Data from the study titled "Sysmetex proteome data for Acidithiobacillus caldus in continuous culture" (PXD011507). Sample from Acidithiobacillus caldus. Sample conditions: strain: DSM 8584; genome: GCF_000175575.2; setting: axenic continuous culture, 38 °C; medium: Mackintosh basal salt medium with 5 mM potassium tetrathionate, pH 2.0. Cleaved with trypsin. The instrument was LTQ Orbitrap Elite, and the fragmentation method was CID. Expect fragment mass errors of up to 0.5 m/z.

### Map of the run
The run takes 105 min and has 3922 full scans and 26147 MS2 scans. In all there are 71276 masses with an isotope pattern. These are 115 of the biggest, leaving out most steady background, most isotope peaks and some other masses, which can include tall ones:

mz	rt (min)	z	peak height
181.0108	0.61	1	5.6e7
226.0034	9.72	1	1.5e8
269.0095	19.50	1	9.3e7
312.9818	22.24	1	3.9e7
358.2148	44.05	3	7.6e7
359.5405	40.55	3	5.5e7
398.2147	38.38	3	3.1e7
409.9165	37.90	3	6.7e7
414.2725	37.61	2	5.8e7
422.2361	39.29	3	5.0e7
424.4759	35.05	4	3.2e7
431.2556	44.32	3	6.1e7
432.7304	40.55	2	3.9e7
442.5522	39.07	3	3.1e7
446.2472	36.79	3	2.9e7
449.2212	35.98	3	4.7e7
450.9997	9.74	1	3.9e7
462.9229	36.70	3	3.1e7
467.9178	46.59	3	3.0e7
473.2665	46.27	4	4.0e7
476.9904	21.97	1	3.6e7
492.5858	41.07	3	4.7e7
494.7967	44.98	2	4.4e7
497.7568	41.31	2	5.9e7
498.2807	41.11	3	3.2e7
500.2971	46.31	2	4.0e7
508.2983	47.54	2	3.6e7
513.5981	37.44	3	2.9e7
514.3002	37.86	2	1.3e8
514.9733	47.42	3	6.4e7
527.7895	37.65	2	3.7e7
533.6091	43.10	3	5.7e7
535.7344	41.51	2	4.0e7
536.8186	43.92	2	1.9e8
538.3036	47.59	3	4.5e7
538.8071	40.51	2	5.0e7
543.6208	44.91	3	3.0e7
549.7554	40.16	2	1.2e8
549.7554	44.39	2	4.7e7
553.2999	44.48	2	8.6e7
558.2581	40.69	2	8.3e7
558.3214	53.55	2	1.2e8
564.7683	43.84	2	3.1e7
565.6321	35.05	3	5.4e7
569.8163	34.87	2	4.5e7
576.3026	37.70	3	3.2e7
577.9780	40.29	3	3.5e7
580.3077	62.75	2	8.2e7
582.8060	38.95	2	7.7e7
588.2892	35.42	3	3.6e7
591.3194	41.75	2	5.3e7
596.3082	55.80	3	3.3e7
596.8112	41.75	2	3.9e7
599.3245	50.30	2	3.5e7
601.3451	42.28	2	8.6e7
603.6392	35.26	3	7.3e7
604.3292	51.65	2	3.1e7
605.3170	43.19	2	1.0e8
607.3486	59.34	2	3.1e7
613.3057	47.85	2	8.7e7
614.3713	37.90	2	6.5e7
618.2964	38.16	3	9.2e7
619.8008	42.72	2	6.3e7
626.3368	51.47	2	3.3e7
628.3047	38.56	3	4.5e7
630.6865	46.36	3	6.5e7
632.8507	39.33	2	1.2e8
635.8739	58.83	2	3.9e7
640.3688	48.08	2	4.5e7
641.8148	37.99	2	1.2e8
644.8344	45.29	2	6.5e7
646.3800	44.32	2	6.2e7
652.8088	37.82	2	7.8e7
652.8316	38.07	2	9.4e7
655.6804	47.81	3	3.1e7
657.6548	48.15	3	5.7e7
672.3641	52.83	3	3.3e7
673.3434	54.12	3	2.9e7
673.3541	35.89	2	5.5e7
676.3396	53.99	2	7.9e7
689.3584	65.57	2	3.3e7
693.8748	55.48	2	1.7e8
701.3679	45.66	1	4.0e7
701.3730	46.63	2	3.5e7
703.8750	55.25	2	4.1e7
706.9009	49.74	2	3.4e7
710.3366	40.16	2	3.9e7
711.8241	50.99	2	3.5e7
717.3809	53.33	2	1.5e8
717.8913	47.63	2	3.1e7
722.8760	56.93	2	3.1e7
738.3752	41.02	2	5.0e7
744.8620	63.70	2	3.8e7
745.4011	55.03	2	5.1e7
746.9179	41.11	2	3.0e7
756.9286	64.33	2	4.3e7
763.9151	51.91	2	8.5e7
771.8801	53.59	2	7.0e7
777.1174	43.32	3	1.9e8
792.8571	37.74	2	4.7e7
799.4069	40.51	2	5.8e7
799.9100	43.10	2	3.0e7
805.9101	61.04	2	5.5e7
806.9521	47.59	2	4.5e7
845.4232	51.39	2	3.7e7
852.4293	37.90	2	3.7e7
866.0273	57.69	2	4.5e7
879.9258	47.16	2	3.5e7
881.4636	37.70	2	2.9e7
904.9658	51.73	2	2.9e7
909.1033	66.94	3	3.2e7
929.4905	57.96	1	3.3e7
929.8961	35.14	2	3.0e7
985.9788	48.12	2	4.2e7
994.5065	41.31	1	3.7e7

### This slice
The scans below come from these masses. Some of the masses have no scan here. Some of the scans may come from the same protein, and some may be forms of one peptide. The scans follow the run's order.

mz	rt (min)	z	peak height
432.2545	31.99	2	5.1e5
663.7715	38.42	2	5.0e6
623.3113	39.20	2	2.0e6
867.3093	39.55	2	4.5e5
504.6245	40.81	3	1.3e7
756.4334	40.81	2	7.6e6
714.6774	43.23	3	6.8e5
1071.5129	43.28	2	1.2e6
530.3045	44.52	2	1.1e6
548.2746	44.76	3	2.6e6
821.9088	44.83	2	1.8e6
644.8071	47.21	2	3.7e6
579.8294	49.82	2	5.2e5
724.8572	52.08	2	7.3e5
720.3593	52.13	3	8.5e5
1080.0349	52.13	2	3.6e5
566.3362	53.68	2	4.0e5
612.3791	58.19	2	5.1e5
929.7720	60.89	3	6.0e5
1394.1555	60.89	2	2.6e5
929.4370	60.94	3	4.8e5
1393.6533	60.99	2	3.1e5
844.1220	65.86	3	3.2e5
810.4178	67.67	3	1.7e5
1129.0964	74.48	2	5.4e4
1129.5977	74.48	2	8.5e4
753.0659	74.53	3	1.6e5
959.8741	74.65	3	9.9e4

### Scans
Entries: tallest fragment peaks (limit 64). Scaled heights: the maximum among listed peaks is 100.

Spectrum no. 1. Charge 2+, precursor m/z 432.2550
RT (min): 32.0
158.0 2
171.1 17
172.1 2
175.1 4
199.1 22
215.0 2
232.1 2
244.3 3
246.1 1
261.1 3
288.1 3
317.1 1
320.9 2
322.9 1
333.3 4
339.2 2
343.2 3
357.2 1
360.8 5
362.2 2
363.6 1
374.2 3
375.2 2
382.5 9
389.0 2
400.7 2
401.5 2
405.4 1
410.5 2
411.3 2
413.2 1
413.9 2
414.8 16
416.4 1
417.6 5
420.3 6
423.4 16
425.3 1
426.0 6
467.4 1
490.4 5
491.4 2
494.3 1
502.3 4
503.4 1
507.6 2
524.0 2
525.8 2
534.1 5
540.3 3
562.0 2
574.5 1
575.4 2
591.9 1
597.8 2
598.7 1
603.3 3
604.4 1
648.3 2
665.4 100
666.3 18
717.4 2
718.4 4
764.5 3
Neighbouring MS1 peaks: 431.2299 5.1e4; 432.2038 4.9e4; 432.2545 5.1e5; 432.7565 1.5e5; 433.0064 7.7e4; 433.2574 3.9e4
Fragment matches: y(2) = 261.1; y(3) = 374.2; y(4) = 502.3; y(5) = 665.4; y(5)^2 = 333.3; y(6) = 764.5; y(6)^2 = 382.5; b(2) = 199.1; b(3) = 362.2; b(5) = 603.3; y(5)-NH3 = 648.3; a(2) = 171.1; p-H2O^2 = 423.4; y(4) iso1 = 503.4; b(5) iso1 = 604.4; y(5) iso1 = 666.3
Best candidate: VVYQLNK (0.99)
Source protein: Uncharacterized protein (BAE27_14385, A0A1E7YT89)

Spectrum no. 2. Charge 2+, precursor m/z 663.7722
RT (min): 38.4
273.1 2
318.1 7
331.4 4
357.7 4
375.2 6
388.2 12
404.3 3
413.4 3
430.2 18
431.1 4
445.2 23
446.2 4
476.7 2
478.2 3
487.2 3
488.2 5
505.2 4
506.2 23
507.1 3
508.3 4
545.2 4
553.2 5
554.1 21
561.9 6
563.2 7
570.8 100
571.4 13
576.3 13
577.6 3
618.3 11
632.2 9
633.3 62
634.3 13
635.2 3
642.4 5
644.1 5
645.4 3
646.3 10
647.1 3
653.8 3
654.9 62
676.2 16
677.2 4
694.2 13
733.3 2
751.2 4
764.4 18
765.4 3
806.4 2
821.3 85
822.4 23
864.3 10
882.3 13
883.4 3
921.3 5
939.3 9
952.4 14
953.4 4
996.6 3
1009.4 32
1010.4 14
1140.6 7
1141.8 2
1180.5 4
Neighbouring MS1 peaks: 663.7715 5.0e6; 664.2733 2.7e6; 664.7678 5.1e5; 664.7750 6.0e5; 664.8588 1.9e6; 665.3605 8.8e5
Fragment matches: y(4) = 388.2; y(5) = 445.2; y(6) = 576.3; y(7) = 633.3; y(8) = 764.4; y(9) = 821.3; y(10) = 952.4; y(10)^2 = 476.7; y(11) = 1009.4; y(11)^2 = 505.2; y(12)^2 = 570.8; b(3) = 318.1; b(4) = 375.2; b(5) = 506.2; b(6) = 563.2; b(7) = 694.2; b(8) = 751.2; b(9) = 882.3; b(10) = 939.3; b(13) = 1180.5; b(5)-H2O = 488.2; b(6)-H2O = 545.2; b(7)-H2O = 676.2; b(8)-H2O = 733.3; b(9)-H2O = 864.3; b(10)-H2O = 921.3; a(5) = 478.2; p-H2O^2 = 654.9; y(5) iso1 = 446.2; b(5) iso1 = 507.1; y(7) iso1 = 634.3; b(7)-H2O iso1 = 677.2; y(8) iso1 = 765.4; y(9) iso1 = 822.4; b(9) iso1 = 883.4; y(10) iso1 = 953.4; y(11) iso1 = 1010.4
Best candidate: GEMGMGMGMGGPSK (0.99)
Source protein: Uncharacterized protein (BAE27_14385, A0A1E7YT89)

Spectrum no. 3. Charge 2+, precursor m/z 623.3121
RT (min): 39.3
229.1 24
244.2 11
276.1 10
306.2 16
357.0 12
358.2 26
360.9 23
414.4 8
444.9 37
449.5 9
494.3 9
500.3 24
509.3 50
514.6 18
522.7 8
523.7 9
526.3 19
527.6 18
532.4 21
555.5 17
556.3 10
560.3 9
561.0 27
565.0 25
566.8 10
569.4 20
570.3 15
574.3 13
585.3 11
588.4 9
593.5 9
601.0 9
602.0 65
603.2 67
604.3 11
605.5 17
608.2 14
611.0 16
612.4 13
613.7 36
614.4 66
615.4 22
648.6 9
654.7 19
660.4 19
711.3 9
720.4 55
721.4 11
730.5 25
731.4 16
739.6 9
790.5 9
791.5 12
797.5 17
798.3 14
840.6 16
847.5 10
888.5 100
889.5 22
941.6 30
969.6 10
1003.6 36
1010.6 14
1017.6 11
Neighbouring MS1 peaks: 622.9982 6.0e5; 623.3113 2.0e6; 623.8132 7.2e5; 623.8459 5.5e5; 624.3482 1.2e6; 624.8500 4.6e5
Fragment matches: y(4) = 494.3; y(6) = 720.4; y(6)^2 = 360.9; y(7) = 791.5; y(8) = 888.5; y(8)^2 = 444.9; y(9) = 1017.6; y(9)^2 = 509.3; y(10)^2 = 566.8; b(2) = 229.1; b(3) = 358.2; b(5) = 526.3; p-H2O^2 = 614.4; y(6) iso1 = 721.4; y(8) iso1 = 889.5
Best candidate: IDEPAPEFTAR (0.99)
Source protein: Peroxiredoxin (BAE27_01035, A0A1E7YS13)

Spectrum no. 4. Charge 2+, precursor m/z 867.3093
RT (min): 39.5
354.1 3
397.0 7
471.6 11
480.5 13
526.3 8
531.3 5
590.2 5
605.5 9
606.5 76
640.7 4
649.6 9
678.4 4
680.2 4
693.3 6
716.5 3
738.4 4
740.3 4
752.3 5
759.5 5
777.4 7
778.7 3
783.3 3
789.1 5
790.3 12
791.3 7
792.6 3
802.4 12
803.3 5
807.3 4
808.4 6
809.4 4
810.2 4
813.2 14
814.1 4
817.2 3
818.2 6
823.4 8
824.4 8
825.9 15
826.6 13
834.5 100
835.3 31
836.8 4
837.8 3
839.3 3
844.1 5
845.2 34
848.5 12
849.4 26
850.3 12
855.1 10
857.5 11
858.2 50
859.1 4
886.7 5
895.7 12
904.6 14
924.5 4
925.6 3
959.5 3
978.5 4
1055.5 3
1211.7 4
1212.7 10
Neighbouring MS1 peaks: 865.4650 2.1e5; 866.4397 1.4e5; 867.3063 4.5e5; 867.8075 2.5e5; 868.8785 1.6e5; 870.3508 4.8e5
Fragment matches: none
Best candidate: none found

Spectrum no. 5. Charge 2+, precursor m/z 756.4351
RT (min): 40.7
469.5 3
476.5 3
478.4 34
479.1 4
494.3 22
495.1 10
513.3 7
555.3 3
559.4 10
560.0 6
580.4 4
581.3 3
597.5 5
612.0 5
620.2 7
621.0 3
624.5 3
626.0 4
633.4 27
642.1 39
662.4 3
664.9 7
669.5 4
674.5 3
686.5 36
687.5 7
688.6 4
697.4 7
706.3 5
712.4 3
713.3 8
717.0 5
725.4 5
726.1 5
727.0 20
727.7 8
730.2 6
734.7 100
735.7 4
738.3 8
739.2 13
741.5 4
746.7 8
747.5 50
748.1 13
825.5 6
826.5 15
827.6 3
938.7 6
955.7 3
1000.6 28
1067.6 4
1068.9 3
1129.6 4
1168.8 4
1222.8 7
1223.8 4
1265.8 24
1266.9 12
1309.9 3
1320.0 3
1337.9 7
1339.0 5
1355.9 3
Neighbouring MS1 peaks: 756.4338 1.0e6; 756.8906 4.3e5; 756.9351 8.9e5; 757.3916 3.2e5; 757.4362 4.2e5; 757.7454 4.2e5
Fragment matches: y(4) = 476.5; y(6) = 686.5; y(8) = 955.7; y(8)^2 = 478.4; y(11)^2 = 642.1; b(7) = 826.5; b(12) = 1337.9; y(7)-NH3 = 825.5; y(8)-NH3 = 938.7; y(9)-NH3 = 1067.6; y(11)-NH3 = 1265.8; p-H2O^2 = 747.5; y(6) iso1 = 687.5; b(7) iso1 = 827.6; y(11)-NH3 iso1 = 1266.9; b(12) iso1 = 1339.0
Best candidate: TQPTELRPLTISR (0.90)
Source protein: Gamma-butyrobetaine hydroxylase-like N-terminal domain-containing protein (BAE27_07460, A0A1E7YMU6)

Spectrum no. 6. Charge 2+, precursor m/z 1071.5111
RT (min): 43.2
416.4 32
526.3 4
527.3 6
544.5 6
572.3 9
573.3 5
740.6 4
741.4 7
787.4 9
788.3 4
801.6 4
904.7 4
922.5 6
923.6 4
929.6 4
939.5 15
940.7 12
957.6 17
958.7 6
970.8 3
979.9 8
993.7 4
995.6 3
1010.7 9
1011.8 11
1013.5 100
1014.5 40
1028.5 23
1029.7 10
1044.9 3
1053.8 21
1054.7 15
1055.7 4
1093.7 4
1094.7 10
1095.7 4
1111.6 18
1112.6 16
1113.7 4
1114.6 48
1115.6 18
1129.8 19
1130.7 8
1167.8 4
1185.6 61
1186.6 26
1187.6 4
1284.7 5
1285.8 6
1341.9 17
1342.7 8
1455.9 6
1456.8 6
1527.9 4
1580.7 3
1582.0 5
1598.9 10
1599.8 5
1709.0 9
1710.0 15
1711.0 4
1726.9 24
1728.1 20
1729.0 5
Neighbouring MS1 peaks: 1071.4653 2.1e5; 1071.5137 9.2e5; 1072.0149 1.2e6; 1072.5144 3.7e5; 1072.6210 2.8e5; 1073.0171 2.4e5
Fragment matches: y(4) = 416.4; y(5) = 544.5; y(7) = 787.4; y(9) = 1013.5; y(10) = 1114.6; y(11) = 1185.6; y(12) = 1284.7; y(13) = 1341.9; b(8) = 801.6; b(10) = 957.6; b(11) = 1028.5; b(12) = 1129.8; b(16) = 1598.9; b(17) = 1726.9; y(5)-H2O = 526.3; y(5)-NH3 = 527.3; y(9)-H2O = 995.6; b(10)-H2O = 939.5; b(12)-H2O = 1111.6; b(16)-H2O = 1580.7; b(17)-H2O = 1709.0; a(10) = 929.6; y(7) iso1 = 788.3; b(10) iso1 = 958.7; y(9) iso1 = 1014.5; b(11) iso1 = 1029.7; y(10) iso1 = 1115.6; b(12) iso1 = 1130.7; y(11) iso1 = 1186.6; y(13) iso1 = 1342.7; b(16) iso1 = 1599.8
Best candidate: ALQTSDANGVATPEGWQPGDK (0.99)
Source protein: Peroxiredoxin (BAE27_01035, A0A1E7YS13)

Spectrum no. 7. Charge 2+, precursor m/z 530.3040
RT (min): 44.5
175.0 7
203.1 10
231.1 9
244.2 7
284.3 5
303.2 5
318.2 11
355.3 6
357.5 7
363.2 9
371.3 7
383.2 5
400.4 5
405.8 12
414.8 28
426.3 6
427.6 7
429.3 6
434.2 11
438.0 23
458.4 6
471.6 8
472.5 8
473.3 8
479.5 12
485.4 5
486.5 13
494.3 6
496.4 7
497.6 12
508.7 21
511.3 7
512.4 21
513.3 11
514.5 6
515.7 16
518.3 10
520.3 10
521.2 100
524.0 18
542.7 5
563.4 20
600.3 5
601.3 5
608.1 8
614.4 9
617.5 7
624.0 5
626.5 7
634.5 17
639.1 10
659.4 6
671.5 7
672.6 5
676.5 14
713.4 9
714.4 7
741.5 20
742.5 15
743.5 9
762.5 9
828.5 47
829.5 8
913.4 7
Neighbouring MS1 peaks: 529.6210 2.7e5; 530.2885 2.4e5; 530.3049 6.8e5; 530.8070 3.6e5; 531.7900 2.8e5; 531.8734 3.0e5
Fragment matches: y(1) = 175.0; y(2) = 303.2; y(3) = 434.2; y(5) = 634.5; y(6) = 762.5; b(4) = 426.3; b(6) = 626.5; p-H2O^2 = 521.2
Best candidate: ALLQTVMQR (0.85)
Source protein: Putative Fis-like DNA-binding protein (BAE27_11845, A0A1E7YWN4)

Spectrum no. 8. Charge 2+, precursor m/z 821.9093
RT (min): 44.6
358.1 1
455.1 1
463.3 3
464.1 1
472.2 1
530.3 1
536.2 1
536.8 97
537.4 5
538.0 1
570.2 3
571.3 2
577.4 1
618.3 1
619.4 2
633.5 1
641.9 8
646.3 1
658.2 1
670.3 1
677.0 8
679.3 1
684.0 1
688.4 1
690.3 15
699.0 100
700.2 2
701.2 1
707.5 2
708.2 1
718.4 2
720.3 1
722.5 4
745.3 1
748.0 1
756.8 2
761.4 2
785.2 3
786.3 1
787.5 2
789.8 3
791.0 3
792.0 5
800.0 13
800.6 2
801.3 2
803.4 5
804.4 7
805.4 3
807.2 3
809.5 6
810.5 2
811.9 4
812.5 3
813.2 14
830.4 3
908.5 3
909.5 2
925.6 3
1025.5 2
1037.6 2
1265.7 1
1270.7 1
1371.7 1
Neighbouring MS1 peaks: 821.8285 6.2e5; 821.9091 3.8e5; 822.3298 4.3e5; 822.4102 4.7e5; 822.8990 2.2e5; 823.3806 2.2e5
Fragment matches: y(8) = 925.6; y(8)^2 = 463.3; y(11)^2 = 641.9; y(12)^2 = 699.0; y(6)-NH3 = 722.5; y(7)-NH3 = 809.5; y(8)-NH3 = 908.5; a(6) = 690.3; p-H2O^2 = 813.2; y(7)-NH3 iso1 = 810.5; y(8)-NH3 iso1 = 909.5
Best candidate: MDNPMEVSPIRTPR (0.90)
Source protein: Peroxiredoxin (BAE27_01035, A0A1E7YS13)

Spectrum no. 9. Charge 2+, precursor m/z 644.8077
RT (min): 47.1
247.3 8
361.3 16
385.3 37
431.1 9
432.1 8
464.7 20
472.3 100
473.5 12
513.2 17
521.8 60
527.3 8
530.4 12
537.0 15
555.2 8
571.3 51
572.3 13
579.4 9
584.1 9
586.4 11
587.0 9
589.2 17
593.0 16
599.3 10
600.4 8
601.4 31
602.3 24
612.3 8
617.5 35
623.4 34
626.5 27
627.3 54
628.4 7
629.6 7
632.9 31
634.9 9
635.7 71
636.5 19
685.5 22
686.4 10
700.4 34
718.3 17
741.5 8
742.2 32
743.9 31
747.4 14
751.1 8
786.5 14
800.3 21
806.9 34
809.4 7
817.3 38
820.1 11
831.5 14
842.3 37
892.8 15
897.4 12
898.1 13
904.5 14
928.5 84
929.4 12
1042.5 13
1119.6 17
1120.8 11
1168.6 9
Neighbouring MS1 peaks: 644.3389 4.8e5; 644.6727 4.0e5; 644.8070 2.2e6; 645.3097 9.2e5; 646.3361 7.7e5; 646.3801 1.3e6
Relative to scan 8, the neutral mass is about 354.20 Da lighter. Moved by the same mass, divided by the ion's charge: that scan's y(8) to 571.3 (y(5) here), y(11)^2 to 464.7 (y(8)^2 here), y(12)^2 to 521.8 (y(9)^2 here).
Fragment matches: y(3) = 385.3; y(4) = 472.3; y(5) = 571.3; y(6) = 700.4; y(7) = 831.5; y(8) = 928.5; y(8)^2 = 464.7; y(9) = 1042.5; y(9)^2 = 521.8; y(10)^2 = 579.4; b(3) = 361.3; b(5) = 589.2; b(6) = 718.3; b(7) = 817.3; b(8) = 904.5; b(7)-NH3 = 800.3; p-H2O^2 = 635.7; y(4) iso1 = 473.5; y(5) iso1 = 572.3; y(8) iso1 = 929.4
Best candidate: MDNPMEVSPIR (0.99)
Source protein: Peroxiredoxin (BAE27_01035, A0A1E7YS13)

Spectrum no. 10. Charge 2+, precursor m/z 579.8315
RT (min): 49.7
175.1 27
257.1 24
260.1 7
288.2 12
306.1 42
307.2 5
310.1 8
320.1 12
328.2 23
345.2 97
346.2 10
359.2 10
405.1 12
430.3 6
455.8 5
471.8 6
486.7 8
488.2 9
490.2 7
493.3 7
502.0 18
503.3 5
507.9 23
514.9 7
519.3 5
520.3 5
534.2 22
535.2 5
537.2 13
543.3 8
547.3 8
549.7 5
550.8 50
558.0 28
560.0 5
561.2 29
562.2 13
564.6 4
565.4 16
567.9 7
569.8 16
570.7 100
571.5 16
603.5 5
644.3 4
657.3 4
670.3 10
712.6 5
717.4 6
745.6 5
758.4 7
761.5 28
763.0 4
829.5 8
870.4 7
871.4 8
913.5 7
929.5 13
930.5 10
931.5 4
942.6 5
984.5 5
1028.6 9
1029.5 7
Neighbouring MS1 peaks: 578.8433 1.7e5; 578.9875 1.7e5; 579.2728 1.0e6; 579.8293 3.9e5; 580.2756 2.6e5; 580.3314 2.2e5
Fragment matches: y(1) = 175.1; y(2) = 288.2; y(3) = 359.2; y(4) = 430.3; y(5) = 543.3; y(6) = 644.3; y(7) = 758.4; y(8) = 829.5; y(9) = 942.6; y(9)^2 = 471.8; b(9) = 871.4; b(10) = 984.5; p-H2O^2 = 570.7
Best candidate: SEIANTIAALR (0.99)
Source protein: Dimethylmenaquinone methyltransferase (BAE27_02565, A0A1E7YQ40)

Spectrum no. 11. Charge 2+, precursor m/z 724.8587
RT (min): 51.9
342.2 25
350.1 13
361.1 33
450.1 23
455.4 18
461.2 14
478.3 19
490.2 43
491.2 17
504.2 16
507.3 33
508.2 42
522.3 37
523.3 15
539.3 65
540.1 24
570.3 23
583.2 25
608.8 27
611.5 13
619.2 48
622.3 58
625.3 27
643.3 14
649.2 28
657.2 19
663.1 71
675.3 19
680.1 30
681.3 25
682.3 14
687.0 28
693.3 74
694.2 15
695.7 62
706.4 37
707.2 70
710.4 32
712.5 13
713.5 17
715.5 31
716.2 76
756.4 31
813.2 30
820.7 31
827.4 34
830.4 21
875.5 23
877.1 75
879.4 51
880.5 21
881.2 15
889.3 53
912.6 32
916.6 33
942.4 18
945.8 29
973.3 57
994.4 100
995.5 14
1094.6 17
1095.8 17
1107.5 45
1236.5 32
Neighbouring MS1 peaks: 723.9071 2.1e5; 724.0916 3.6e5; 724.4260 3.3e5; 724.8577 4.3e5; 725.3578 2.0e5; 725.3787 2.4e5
Fragment matches: y(4) = 450.1; y(5) = 507.3; y(6) = 622.3; y(7) = 693.3; y(8) = 879.4; y(9) = 994.4; y(10) = 1107.5; y(11) = 1236.5; b(3) = 342.2; b(4) = 455.4; b(5) = 570.3; b(6) = 756.4; b(7) = 827.4; b(8) = 942.4; y(7)-H2O or y(12)^2 = 675.3; p-H2O^2 = 716.2; y(7) iso1 = 694.2; y(8) iso1 = 880.5; y(9) iso1 = 995.5
Best candidate: VLEIDWADGSTSR (0.99)
Source protein: Gamma-butyrobetaine hydroxylase-like N-terminal domain-containing protein (BAE27_07460, A0A1E7YMU6)

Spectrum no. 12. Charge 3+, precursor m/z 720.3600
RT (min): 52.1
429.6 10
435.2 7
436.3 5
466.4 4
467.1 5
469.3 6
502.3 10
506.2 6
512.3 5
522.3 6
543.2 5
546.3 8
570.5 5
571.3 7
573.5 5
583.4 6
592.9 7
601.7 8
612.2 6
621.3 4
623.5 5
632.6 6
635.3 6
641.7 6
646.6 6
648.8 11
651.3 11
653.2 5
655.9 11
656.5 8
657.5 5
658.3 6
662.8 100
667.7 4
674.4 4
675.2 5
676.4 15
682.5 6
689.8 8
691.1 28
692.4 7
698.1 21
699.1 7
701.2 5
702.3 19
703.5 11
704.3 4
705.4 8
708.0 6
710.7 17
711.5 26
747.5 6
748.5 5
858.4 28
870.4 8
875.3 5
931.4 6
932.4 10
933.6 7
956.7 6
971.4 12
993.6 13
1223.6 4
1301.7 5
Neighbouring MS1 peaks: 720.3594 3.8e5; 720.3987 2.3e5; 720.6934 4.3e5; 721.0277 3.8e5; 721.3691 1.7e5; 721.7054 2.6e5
Fragment matches: y(6) = 674.4; y(8) = 858.4; y(8)^2 = 429.6; y(13)^2 = 676.4; b(12) = 1301.7; b(12)^2 = 651.3; b(13)-H2O^2 or y(19)-H2O^3 = 691.1
Best candidate: AVDDYLMHASVVPSQGNSLR (0.90)
Source protein: Lipoprotein (BAE27_11510, A0A1E7YL05)

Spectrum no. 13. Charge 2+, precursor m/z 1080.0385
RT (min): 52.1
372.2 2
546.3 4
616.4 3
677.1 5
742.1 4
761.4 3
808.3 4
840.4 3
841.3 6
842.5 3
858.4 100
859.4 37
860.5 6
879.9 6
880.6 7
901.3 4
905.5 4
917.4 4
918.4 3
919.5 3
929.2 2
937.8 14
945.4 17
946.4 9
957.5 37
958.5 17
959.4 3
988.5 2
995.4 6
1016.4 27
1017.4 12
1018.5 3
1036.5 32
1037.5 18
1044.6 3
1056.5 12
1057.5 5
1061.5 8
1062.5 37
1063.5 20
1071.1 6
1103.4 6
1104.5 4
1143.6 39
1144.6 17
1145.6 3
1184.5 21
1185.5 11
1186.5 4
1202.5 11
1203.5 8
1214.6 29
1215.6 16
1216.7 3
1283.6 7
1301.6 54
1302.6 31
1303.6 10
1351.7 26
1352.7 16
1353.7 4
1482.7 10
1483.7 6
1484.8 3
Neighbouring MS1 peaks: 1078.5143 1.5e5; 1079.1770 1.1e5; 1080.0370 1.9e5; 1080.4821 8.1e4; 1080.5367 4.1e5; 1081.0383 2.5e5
Fragment matches: y(7) = 761.4; y(8) = 858.4; y(9) = 957.5; y(10) = 1056.5; y(11) = 1143.6; y(12) = 1214.6; y(13) = 1351.7; y(14) = 1482.7; y(16)^2 = 879.9; y(17)^2 = 937.8; y(19)^2 = 1044.6; b(6) = 677.1; b(7) = 808.3; b(8) = 945.4; b(9) = 1016.4; b(10) = 1103.4; b(11) = 1202.5; b(12) = 1301.6; y(8)-H2O = 840.4; y(8)-NH3 = 841.3; b(11)-H2O = 1184.5; b(12)-H2O = 1283.6; a(8) = 917.4; a(9) = 988.5; p-H2O^2 = 1071.1; y(8)-NH3 iso1 = 842.5; y(8) iso1 = 859.4; b(8) iso1 = 946.4; y(9) iso1 = 958.5; b(9) iso1 = 1017.4; y(10) iso1 = 1057.5; b(10) iso1 = 1104.5; y(11) iso1 = 1144.6; b(11)-H2O iso1 = 1185.5; b(11) iso1 = 1203.5; y(12) iso1 = 1215.6; b(12) iso1 = 1302.6; y(13) iso1 = 1352.7; y(14) iso1 = 1483.7
Best candidate: AVDDYLMHASVVPSQGNSLR (0.99)
Source protein: Lipoprotein (BAE27_11510, A0A1E7YL05)

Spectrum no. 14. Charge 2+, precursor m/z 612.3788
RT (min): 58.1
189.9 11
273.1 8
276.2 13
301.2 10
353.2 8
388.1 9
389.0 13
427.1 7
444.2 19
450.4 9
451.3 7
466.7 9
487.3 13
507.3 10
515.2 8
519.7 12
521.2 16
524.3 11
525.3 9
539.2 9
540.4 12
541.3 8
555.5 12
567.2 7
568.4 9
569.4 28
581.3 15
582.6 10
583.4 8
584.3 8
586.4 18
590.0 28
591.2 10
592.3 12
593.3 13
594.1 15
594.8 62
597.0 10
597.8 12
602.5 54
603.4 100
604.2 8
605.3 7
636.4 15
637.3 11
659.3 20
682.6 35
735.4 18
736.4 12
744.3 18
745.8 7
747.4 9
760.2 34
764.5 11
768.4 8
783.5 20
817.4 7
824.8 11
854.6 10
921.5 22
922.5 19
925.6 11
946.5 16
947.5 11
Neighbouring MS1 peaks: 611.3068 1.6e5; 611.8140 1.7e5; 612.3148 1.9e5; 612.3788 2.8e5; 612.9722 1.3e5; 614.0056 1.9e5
Fragment matches: y(5) = 569.4; y(6) = 682.6; y(7) = 783.5; y(8) = 854.6; y(9) = 925.6; b(4)-NH3 = 353.2; b(6)-H2O = 524.3; b(8)-NH3 = 735.4; p-H2O^2 = 603.4
Best candidate: QGLAATIPLIAR (0.99)
Source protein: Dihydroxyacetone kinase subunit L (BAE30_00360, A0A1E7Z4L6)

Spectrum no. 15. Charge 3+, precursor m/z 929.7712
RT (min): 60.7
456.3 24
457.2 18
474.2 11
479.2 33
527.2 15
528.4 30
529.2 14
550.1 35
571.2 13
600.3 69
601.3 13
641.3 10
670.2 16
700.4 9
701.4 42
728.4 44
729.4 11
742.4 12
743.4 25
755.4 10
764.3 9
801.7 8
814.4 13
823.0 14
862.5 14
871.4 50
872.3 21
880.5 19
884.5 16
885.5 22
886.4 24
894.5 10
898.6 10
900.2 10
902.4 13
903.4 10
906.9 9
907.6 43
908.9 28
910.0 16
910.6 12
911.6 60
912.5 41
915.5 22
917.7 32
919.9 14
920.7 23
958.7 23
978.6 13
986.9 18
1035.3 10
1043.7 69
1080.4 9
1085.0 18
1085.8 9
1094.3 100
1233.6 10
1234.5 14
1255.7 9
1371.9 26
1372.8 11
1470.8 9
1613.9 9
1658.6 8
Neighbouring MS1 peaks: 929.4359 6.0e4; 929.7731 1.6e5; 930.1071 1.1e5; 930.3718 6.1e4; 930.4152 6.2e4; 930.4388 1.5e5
Fragment matches: y(5) = 600.3; y(6) = 701.4; y(7) = 814.4; y(8) = 871.4; b(13) = 1470.8; b(14)^2 = 764.3; b(15) = 1658.6; b(18)^2 = 958.7; b(19)^2 = 986.9; b(20)^2 = 1043.7; b(21)^2 = 1094.3; b(11)-H2O = 1234.5; b(14)-H2O^2 = 755.4; b(21)-H2O^2 = 1085.0; b(16)^2 or y(17)-H2O^2 = 880.5; y(5) iso1 = 601.3; y(8) iso1 = 872.3
Best candidate: MQTQATNYADQFAGMTVGGLTPAQER at M+1 (0.60)
Source protein: Lipoprotein (BAE27_11510, A0A1E7YL05), if the peptide is right

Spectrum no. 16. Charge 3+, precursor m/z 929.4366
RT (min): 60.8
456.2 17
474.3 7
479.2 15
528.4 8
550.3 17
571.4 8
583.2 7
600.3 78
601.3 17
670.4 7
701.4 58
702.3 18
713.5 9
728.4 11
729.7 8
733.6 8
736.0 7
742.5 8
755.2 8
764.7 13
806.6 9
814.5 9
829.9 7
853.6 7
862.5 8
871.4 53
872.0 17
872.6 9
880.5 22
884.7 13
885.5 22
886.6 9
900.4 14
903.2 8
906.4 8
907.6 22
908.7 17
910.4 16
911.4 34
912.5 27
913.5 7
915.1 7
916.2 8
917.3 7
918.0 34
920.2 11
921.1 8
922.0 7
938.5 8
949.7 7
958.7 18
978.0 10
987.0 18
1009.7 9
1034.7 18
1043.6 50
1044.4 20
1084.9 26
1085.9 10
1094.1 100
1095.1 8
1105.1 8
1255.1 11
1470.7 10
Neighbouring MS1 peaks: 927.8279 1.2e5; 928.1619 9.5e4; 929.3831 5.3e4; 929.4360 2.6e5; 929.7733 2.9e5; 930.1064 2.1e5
Fragment matches: y(5) = 600.3; y(6) = 701.4; y(7) = 814.5; y(8) = 871.4; b(8) = 938.5; b(13) = 1470.7; b(13)^2 = 736.0; b(14)^2 = 764.7; b(15)^2 = 829.9; b(18)^2 = 958.7; b(19)^2 = 987.0; b(20)^2 = 1043.6; b(21)^2 = 1094.1; y(5)-NH3 = 583.2; y(8)-H2O = 853.6; y(9)-NH3 = 911.4; y(21)-H2O^2 = 1105.1; b(19)-H2O^2 = 978.0; b(20)-H2O^2 = 1034.7; b(21)-H2O^2 = 1084.9; b(16)^2 or y(17)-H2O^2 = 880.5; y(9)-H2O or a(8) = 910.4; y(5) iso1 = 601.3; y(6) iso1 = 702.3
Best candidate: MQTQATNYADQFAGMTVGGLTPAQER (0.90)
Source protein: Lipoprotein (BAE27_11510, A0A1E7YL05)

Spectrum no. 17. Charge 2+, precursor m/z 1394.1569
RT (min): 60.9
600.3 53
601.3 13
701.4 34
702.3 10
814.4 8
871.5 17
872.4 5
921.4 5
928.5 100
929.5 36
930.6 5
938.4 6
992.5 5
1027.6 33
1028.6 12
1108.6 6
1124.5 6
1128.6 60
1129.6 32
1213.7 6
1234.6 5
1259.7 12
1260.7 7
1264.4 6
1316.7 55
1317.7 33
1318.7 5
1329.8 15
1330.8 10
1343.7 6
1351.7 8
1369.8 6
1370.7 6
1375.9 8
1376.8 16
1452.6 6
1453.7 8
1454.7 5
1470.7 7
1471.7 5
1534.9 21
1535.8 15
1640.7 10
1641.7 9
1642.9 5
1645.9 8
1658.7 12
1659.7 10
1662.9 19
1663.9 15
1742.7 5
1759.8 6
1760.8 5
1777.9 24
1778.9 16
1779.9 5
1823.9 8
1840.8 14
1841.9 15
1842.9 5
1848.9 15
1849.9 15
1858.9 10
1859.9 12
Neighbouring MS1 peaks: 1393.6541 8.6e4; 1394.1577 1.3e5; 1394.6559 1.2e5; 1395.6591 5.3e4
Fragment matches: y(5) = 600.3; y(6) = 701.4; y(7) = 814.4; y(8) = 871.5; y(9) = 928.5; y(10) = 1027.6; y(11) = 1128.6; y(12) = 1259.7; y(13) = 1316.7; y(15) = 1534.9; y(16) = 1662.9; y(17) = 1777.9; y(18) = 1848.9; y(23)^2 = 1213.7; b(8) = 938.4; b(10) = 1124.5; b(13) = 1470.7; b(15) = 1658.7; b(17) = 1858.9; y(14)-H2O = 1369.8; y(16)-NH3 = 1645.9; b(8)-NH3 = 921.4; b(9)-NH3 = 992.5; b(11)-H2O = 1234.6; b(13)-H2O = 1452.6; b(13)-NH3 = 1453.7; b(15)-H2O = 1640.7; b(16)-NH3 = 1742.7; b(17)-H2O = 1840.8; y(5) iso1 = 601.3; y(6) iso1 = 702.3; y(8) iso1 = 872.4; y(9) iso1 = 929.5; y(10) iso1 = 1028.6; y(11) iso1 = 1129.6; y(12) iso1 = 1260.7; y(13) iso1 = 1317.7; b(13)-NH3 iso1 = 1454.7; b(13) iso1 = 1471.7; y(15) iso1 = 1535.8; b(15)-H2O iso1 = 1641.7; b(15) iso1 = 1659.7; y(16) iso1 = 1663.9; y(17) iso1 = 1778.9; b(17)-H2O iso1 = 1841.9; y(18) iso1 = 1849.9; b(17) iso1 = 1859.9
Best candidate: MQTQATNYADQFAGMTVGGLTPAQER at M+1 (0.99)
Source protein: Lipoprotein (BAE27_11510, A0A1E7YL05)

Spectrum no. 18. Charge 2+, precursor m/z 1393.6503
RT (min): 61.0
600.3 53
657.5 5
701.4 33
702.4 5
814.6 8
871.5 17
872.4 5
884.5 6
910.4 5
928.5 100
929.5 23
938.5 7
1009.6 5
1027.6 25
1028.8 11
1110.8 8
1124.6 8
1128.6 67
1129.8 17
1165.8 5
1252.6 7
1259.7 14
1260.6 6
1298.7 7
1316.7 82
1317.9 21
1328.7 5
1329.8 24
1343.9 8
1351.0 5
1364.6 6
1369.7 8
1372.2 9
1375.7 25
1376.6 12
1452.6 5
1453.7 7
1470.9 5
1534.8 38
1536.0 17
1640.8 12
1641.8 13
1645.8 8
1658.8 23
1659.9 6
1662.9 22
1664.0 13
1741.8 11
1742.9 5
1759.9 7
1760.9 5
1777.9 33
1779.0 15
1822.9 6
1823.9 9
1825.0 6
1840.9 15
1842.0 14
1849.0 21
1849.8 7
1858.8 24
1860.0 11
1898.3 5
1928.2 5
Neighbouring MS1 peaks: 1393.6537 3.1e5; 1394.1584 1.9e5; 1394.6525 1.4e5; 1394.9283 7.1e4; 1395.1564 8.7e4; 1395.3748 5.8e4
The same neutral mass as scan 16, at another charge and at about the same time. The peaks in common include that scan's b(8), b(13), y(5), y(6), y(7) and y(8).
Fragment matches: y(5) = 600.3; y(6) = 701.4; y(7) = 814.6; y(8) = 871.5; y(9) = 928.5; y(10) = 1027.6; y(11) = 1128.6; y(12) = 1259.7; y(13) = 1316.7; y(15) = 1534.8; y(16) = 1662.9; y(17) = 1777.9; y(18) = 1849.0; b(8) = 938.5; b(10) = 1124.6; b(11) = 1252.6; b(13) = 1470.9; b(15) = 1658.8; b(17) = 1858.8; y(13)-H2O = 1298.7; y(14)-H2O = 1369.7; y(16)-NH3 = 1645.8; b(13)-H2O = 1452.6; b(13)-NH3 = 1453.7; b(15)-H2O = 1640.8; b(16)-H2O = 1741.8; b(17)-H2O = 1840.9; y(6) iso1 = 702.4; y(8) iso1 = 872.4; y(9) iso1 = 929.5; y(11) iso1 = 1129.8; y(12) iso1 = 1260.6; y(13) iso1 = 1317.9; y(15) iso1 = 1536.0; b(15)-H2O iso1 = 1641.8; b(15) iso1 = 1659.9; y(16) iso1 = 1664.0; b(16)-H2O iso1 = 1742.9; y(17) iso1 = 1779.0; b(17)-H2O iso1 = 1842.0; y(18) iso1 = 1849.8; b(17) iso1 = 1860.0
Best candidate: MQTQATNYADQFAGMTVGGLTPAQER (0.99)
Source protein: Lipoprotein (BAE27_11510, A0A1E7YL05)

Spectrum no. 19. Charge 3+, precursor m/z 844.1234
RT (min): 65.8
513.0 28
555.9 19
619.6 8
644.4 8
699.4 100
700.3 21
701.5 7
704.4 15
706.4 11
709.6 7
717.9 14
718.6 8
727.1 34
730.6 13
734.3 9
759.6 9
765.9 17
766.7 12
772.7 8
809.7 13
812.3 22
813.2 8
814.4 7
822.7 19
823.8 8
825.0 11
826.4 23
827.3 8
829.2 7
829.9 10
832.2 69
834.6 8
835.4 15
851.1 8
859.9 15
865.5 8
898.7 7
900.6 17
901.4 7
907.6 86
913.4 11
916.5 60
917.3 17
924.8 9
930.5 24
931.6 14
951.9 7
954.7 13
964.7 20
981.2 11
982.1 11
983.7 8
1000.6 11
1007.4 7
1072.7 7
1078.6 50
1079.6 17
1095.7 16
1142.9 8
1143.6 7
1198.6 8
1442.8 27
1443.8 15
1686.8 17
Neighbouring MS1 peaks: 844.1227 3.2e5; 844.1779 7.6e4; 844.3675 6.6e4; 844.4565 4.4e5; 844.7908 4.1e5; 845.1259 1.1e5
Fragment matches: y(6) = 699.4; y(7) = 812.3; y(8) = 913.4; y(9) = 1000.6; y(14)^2 = 727.1; b(9) = 1007.4; b(10) = 1078.6; b(14)^2 = 730.6; b(15)^2 = 765.9; b(16)^2 = 809.7; b(17)^2 = 859.9; b(18)^2 = 916.5; b(22)^2 = 1143.6; y(14)-H2O^2 = 717.9; b(17)-H2O^2 = 851.1; b(18)-H2O^2 = 907.6; y(6) iso1 = 700.3; y(7) iso1 = 813.2; b(10) iso1 = 1079.6
Best candidate: AAWVDLTHLAPVQGASTIPEQVAR (0.90)
Source protein: Penicillin-binding protein 1A (BAE27_13745, A0A1E7YJM7)

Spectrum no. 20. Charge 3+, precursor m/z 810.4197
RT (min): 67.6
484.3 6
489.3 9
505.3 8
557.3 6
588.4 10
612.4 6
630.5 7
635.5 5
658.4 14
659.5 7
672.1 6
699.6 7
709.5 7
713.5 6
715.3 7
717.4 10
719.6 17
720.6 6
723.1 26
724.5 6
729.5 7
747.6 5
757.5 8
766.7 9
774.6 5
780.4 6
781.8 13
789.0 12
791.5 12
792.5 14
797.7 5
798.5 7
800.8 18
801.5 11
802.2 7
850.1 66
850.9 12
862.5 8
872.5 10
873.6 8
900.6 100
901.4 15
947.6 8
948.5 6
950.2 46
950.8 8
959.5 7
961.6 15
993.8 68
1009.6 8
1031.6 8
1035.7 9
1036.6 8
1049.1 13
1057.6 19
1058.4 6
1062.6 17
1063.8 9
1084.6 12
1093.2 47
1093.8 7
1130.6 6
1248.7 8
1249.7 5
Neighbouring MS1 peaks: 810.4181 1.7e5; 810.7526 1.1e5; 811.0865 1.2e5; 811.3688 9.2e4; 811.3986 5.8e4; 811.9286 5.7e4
Fragment matches: y(15)^2 = 801.5; y(16)^2 = 850.1; y(17)^2 = 900.6; y(18)^2 = 950.2; y(19)^2 = 993.8; y(20)^2 = 1057.6; y(21)^2 = 1093.2; b(6) = 630.5; y(8)-NH3 = 791.5; y(15)-H2O^2 = 792.5; b(6)-H2O = 612.4
Best candidate: IMAQSVTPSALEFMDAHALAAVR (0.90)
Source protein: Dimethylmenaquinone methyltransferase (BAE27_02565, A0A1E7YQ40)

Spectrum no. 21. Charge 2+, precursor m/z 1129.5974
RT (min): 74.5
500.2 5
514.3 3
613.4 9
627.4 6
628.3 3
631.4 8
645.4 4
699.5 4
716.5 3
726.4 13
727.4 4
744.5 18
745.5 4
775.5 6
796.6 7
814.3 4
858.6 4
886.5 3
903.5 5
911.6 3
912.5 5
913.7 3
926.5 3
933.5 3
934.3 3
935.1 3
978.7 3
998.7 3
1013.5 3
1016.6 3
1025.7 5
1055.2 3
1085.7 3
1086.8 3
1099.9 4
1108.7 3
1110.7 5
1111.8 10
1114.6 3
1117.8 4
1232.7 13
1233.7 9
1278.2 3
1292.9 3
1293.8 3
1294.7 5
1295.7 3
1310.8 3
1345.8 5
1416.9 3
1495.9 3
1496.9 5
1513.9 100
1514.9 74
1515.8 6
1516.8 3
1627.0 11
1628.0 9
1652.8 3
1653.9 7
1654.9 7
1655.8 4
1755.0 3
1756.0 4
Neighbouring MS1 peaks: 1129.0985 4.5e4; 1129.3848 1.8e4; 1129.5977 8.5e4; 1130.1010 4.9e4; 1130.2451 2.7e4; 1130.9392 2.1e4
Fragment matches: y(7) = 775.5; y(8) = 903.5; y(9) = 1016.6; y(10) = 1117.8; y(11) = 1232.7; y(12) = 1345.8; y(13) = 1416.9; y(14) = 1513.9; y(15) = 1627.0; b(6) = 631.4; b(7) = 744.5; b(9) = 912.5; b(10) = 1025.7; b(17) = 1755.0; y(8)-NH3 = 886.5; y(14)-H2O = 1495.9; y(14)-NH3 = 1496.9; b(5)-H2O = 500.2; b(6)-H2O = 613.4; b(7)-H2O = 726.4; a(7) = 716.5; b(7) iso1 = 745.5; y(11) iso1 = 1233.7; y(14) iso1 = 1514.9; y(15) iso1 = 1628.0
Best candidate: TMVDALLPAIDTLQSNADLQK at M+1 (0.99)
Source protein: Dihydroxyacetone kinase subunit L (BAE30_00360, A0A1E7Z4L6)

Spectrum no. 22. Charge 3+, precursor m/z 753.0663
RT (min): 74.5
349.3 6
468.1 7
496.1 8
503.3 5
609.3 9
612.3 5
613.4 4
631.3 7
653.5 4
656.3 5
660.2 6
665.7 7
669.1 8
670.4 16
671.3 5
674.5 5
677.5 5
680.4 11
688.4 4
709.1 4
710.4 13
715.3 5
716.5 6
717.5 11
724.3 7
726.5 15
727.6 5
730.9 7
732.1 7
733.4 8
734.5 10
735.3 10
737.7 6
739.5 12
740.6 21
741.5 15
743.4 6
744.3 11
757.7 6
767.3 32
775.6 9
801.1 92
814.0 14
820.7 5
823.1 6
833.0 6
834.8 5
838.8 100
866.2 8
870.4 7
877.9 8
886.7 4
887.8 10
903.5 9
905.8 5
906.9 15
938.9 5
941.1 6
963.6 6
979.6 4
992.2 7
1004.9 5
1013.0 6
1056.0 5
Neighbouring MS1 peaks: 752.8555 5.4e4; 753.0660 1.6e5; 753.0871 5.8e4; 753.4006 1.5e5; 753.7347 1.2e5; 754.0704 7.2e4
Fragment matches: y(4) = 503.3; y(6) = 688.4; y(7) = 775.6; y(8) = 903.5; y(13)^2 = 709.1; y(15)^2 = 814.0; y(18)^2 = 963.6; y(19)^2 = 1013.0; b(6) = 631.3; b(7) = 744.3; y(6)-H2O = 670.4; b(7)-H2O = 726.5; b(7)-H2O iso1 = 727.6
Best candidate: TMVDALLPAIDTLQSNADLQK (0.99)
Source protein: Dihydroxyacetone kinase subunit L (BAE30_00360, A0A1E7Z4L6)

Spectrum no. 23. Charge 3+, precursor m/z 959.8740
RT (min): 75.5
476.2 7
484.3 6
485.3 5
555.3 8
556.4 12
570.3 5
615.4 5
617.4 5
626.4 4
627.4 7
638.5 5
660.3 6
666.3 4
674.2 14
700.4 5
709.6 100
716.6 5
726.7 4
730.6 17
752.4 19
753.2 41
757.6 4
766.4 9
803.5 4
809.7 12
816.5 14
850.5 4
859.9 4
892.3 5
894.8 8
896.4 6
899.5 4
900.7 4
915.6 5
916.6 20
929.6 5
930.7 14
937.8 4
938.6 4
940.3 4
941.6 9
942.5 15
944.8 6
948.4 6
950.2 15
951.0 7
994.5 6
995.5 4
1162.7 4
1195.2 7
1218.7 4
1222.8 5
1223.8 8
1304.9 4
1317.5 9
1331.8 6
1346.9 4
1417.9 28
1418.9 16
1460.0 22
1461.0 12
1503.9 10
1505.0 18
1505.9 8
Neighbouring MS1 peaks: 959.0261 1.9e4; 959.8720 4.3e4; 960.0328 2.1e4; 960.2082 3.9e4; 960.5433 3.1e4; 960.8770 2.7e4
Fragment matches: none
Best candidate: not identified

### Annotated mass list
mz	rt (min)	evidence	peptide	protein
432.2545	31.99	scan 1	VVYQLNK	Uncharacterized protein (A0A1E7YT89)
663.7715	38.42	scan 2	GEMGMGMGMGGPSK	Uncharacterized protein (A0A1E7YT89)
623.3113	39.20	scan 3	IDEPAPEFTAR	Peroxiredoxin (A0A1E7YS13)
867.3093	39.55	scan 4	not assigned	-
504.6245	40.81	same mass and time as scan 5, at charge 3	TQPTELRPLTISR	Gamma-butyrobetaine hydroxylase-like N-terminal domain-containing protein (A0A1E7YMU6)
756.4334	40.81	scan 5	TQPTELRPLTISR	Gamma-butyrobetaine hydroxylase-like N-terminal domain-containing protein (A0A1E7YMU6)
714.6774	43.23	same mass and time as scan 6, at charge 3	ALQTSDANGVATPEGWQPGDK	Peroxiredoxin (A0A1E7YS13)
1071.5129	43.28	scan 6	ALQTSDANGVATPEGWQPGDK	Peroxiredoxin (A0A1E7YS13)
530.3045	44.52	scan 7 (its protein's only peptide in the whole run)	ALLQTVMQR	Putative Fis-like DNA-binding protein (A0A1E7YWN4) (rests on one peptide)
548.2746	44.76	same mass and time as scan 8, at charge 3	MDNPMEVSPIRTPR	Peroxiredoxin (A0A1E7YS13)
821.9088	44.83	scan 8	MDNPMEVSPIRTPR	Peroxiredoxin (A0A1E7YS13)
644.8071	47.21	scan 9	MDNPMEVSPIR	Peroxiredoxin (A0A1E7YS13)
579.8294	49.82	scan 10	SEIANTIAALR	Dimethylmenaquinone methyltransferase (A0A1E7YQ40)
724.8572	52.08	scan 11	VLEIDWADGSTSR	Gamma-butyrobetaine hydroxylase-like N-terminal domain-containing protein (A0A1E7YMU6)
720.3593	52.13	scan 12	AVDDYLMHASVVPSQGNSLR	Lipoprotein (A0A1E7YL05)
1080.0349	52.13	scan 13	AVDDYLMHASVVPSQGNSLR	Lipoprotein (A0A1E7YL05)
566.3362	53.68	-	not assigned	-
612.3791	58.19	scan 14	QGLAATIPLIAR	Dihydroxyacetone kinase subunit L (A0A1E7Z4L6)
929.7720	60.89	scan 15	MQTQATNYADQFAGMTVGGLTPAQER at M+1 (uncertain)	Lipoprotein (A0A1E7YL05), if the peptide is right
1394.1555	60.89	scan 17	MQTQATNYADQFAGMTVGGLTPAQER at M+1	Lipoprotein (A0A1E7YL05)
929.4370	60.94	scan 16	MQTQATNYADQFAGMTVGGLTPAQER	Lipoprotein (A0A1E7YL05)
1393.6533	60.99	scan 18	MQTQATNYADQFAGMTVGGLTPAQER	Lipoprotein (A0A1E7YL05)
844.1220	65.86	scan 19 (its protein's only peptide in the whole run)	AAWVDLTHLAPVQGASTIPEQVAR	Penicillin-binding protein 1A (A0A1E7YJM7) (rests on one peptide)
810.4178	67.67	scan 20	IMAQSVTPSALEFMDAHALAAVR	Dimethylmenaquinone methyltransferase (A0A1E7YQ40)
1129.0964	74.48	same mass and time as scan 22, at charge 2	TMVDALLPAIDTLQSNADLQK	Dihydroxyacetone kinase subunit L (A0A1E7Z4L6)
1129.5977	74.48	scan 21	TMVDALLPAIDTLQSNADLQK at M+1	Dihydroxyacetone kinase subunit L (A0A1E7Z4L6)
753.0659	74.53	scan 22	TMVDALLPAIDTLQSNADLQK	Dihydroxyacetone kinase subunit L (A0A1E7Z4L6)
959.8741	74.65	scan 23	not assigned	-

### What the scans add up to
- Scans 1 and 2: 2 peptides of Uncharacterized protein (BAE27_14385, A0A1E7YT89). These scans cover residues 31-44 and 47-53 of its 163 residues.
- Scans 3, 6, 8 and 9: 4 peptides of Peroxiredoxin (BAE27_01035, A0A1E7YS13). These scans cover residues 1-25 and 165-185 of its 217 residues.
- Scans 5 and 11: 2 peptides of Gamma-butyrobetaine hydroxylase-like N-terminal domain-containing protein (BAE27_07460, A0A1E7YMU6). These scans cover residues 6-31 of its 104 residues.
- Scans 10 and 20: 2 peptides of Dimethylmenaquinone methyltransferase (BAE27_02565, A0A1E7YQ40). These scans cover residues 2-12 and 240-262 of its 462 residues.
- Scans 12, 13, 16, 17 and 18: 2 peptides of Lipoprotein (BAE27_11510, A0A1E7YL05). These scans cover residues 96-121 and 167-186 of its 219 residues. Scan 15 may belong here too.
- Scans 14, 21 and 22: 2 peptides of Dihydroxyacetone kinase subunit L (BAE30_00360, A0A1E7Z4L6). These scans cover residues 129-149 and 156-167 of its 204 residues.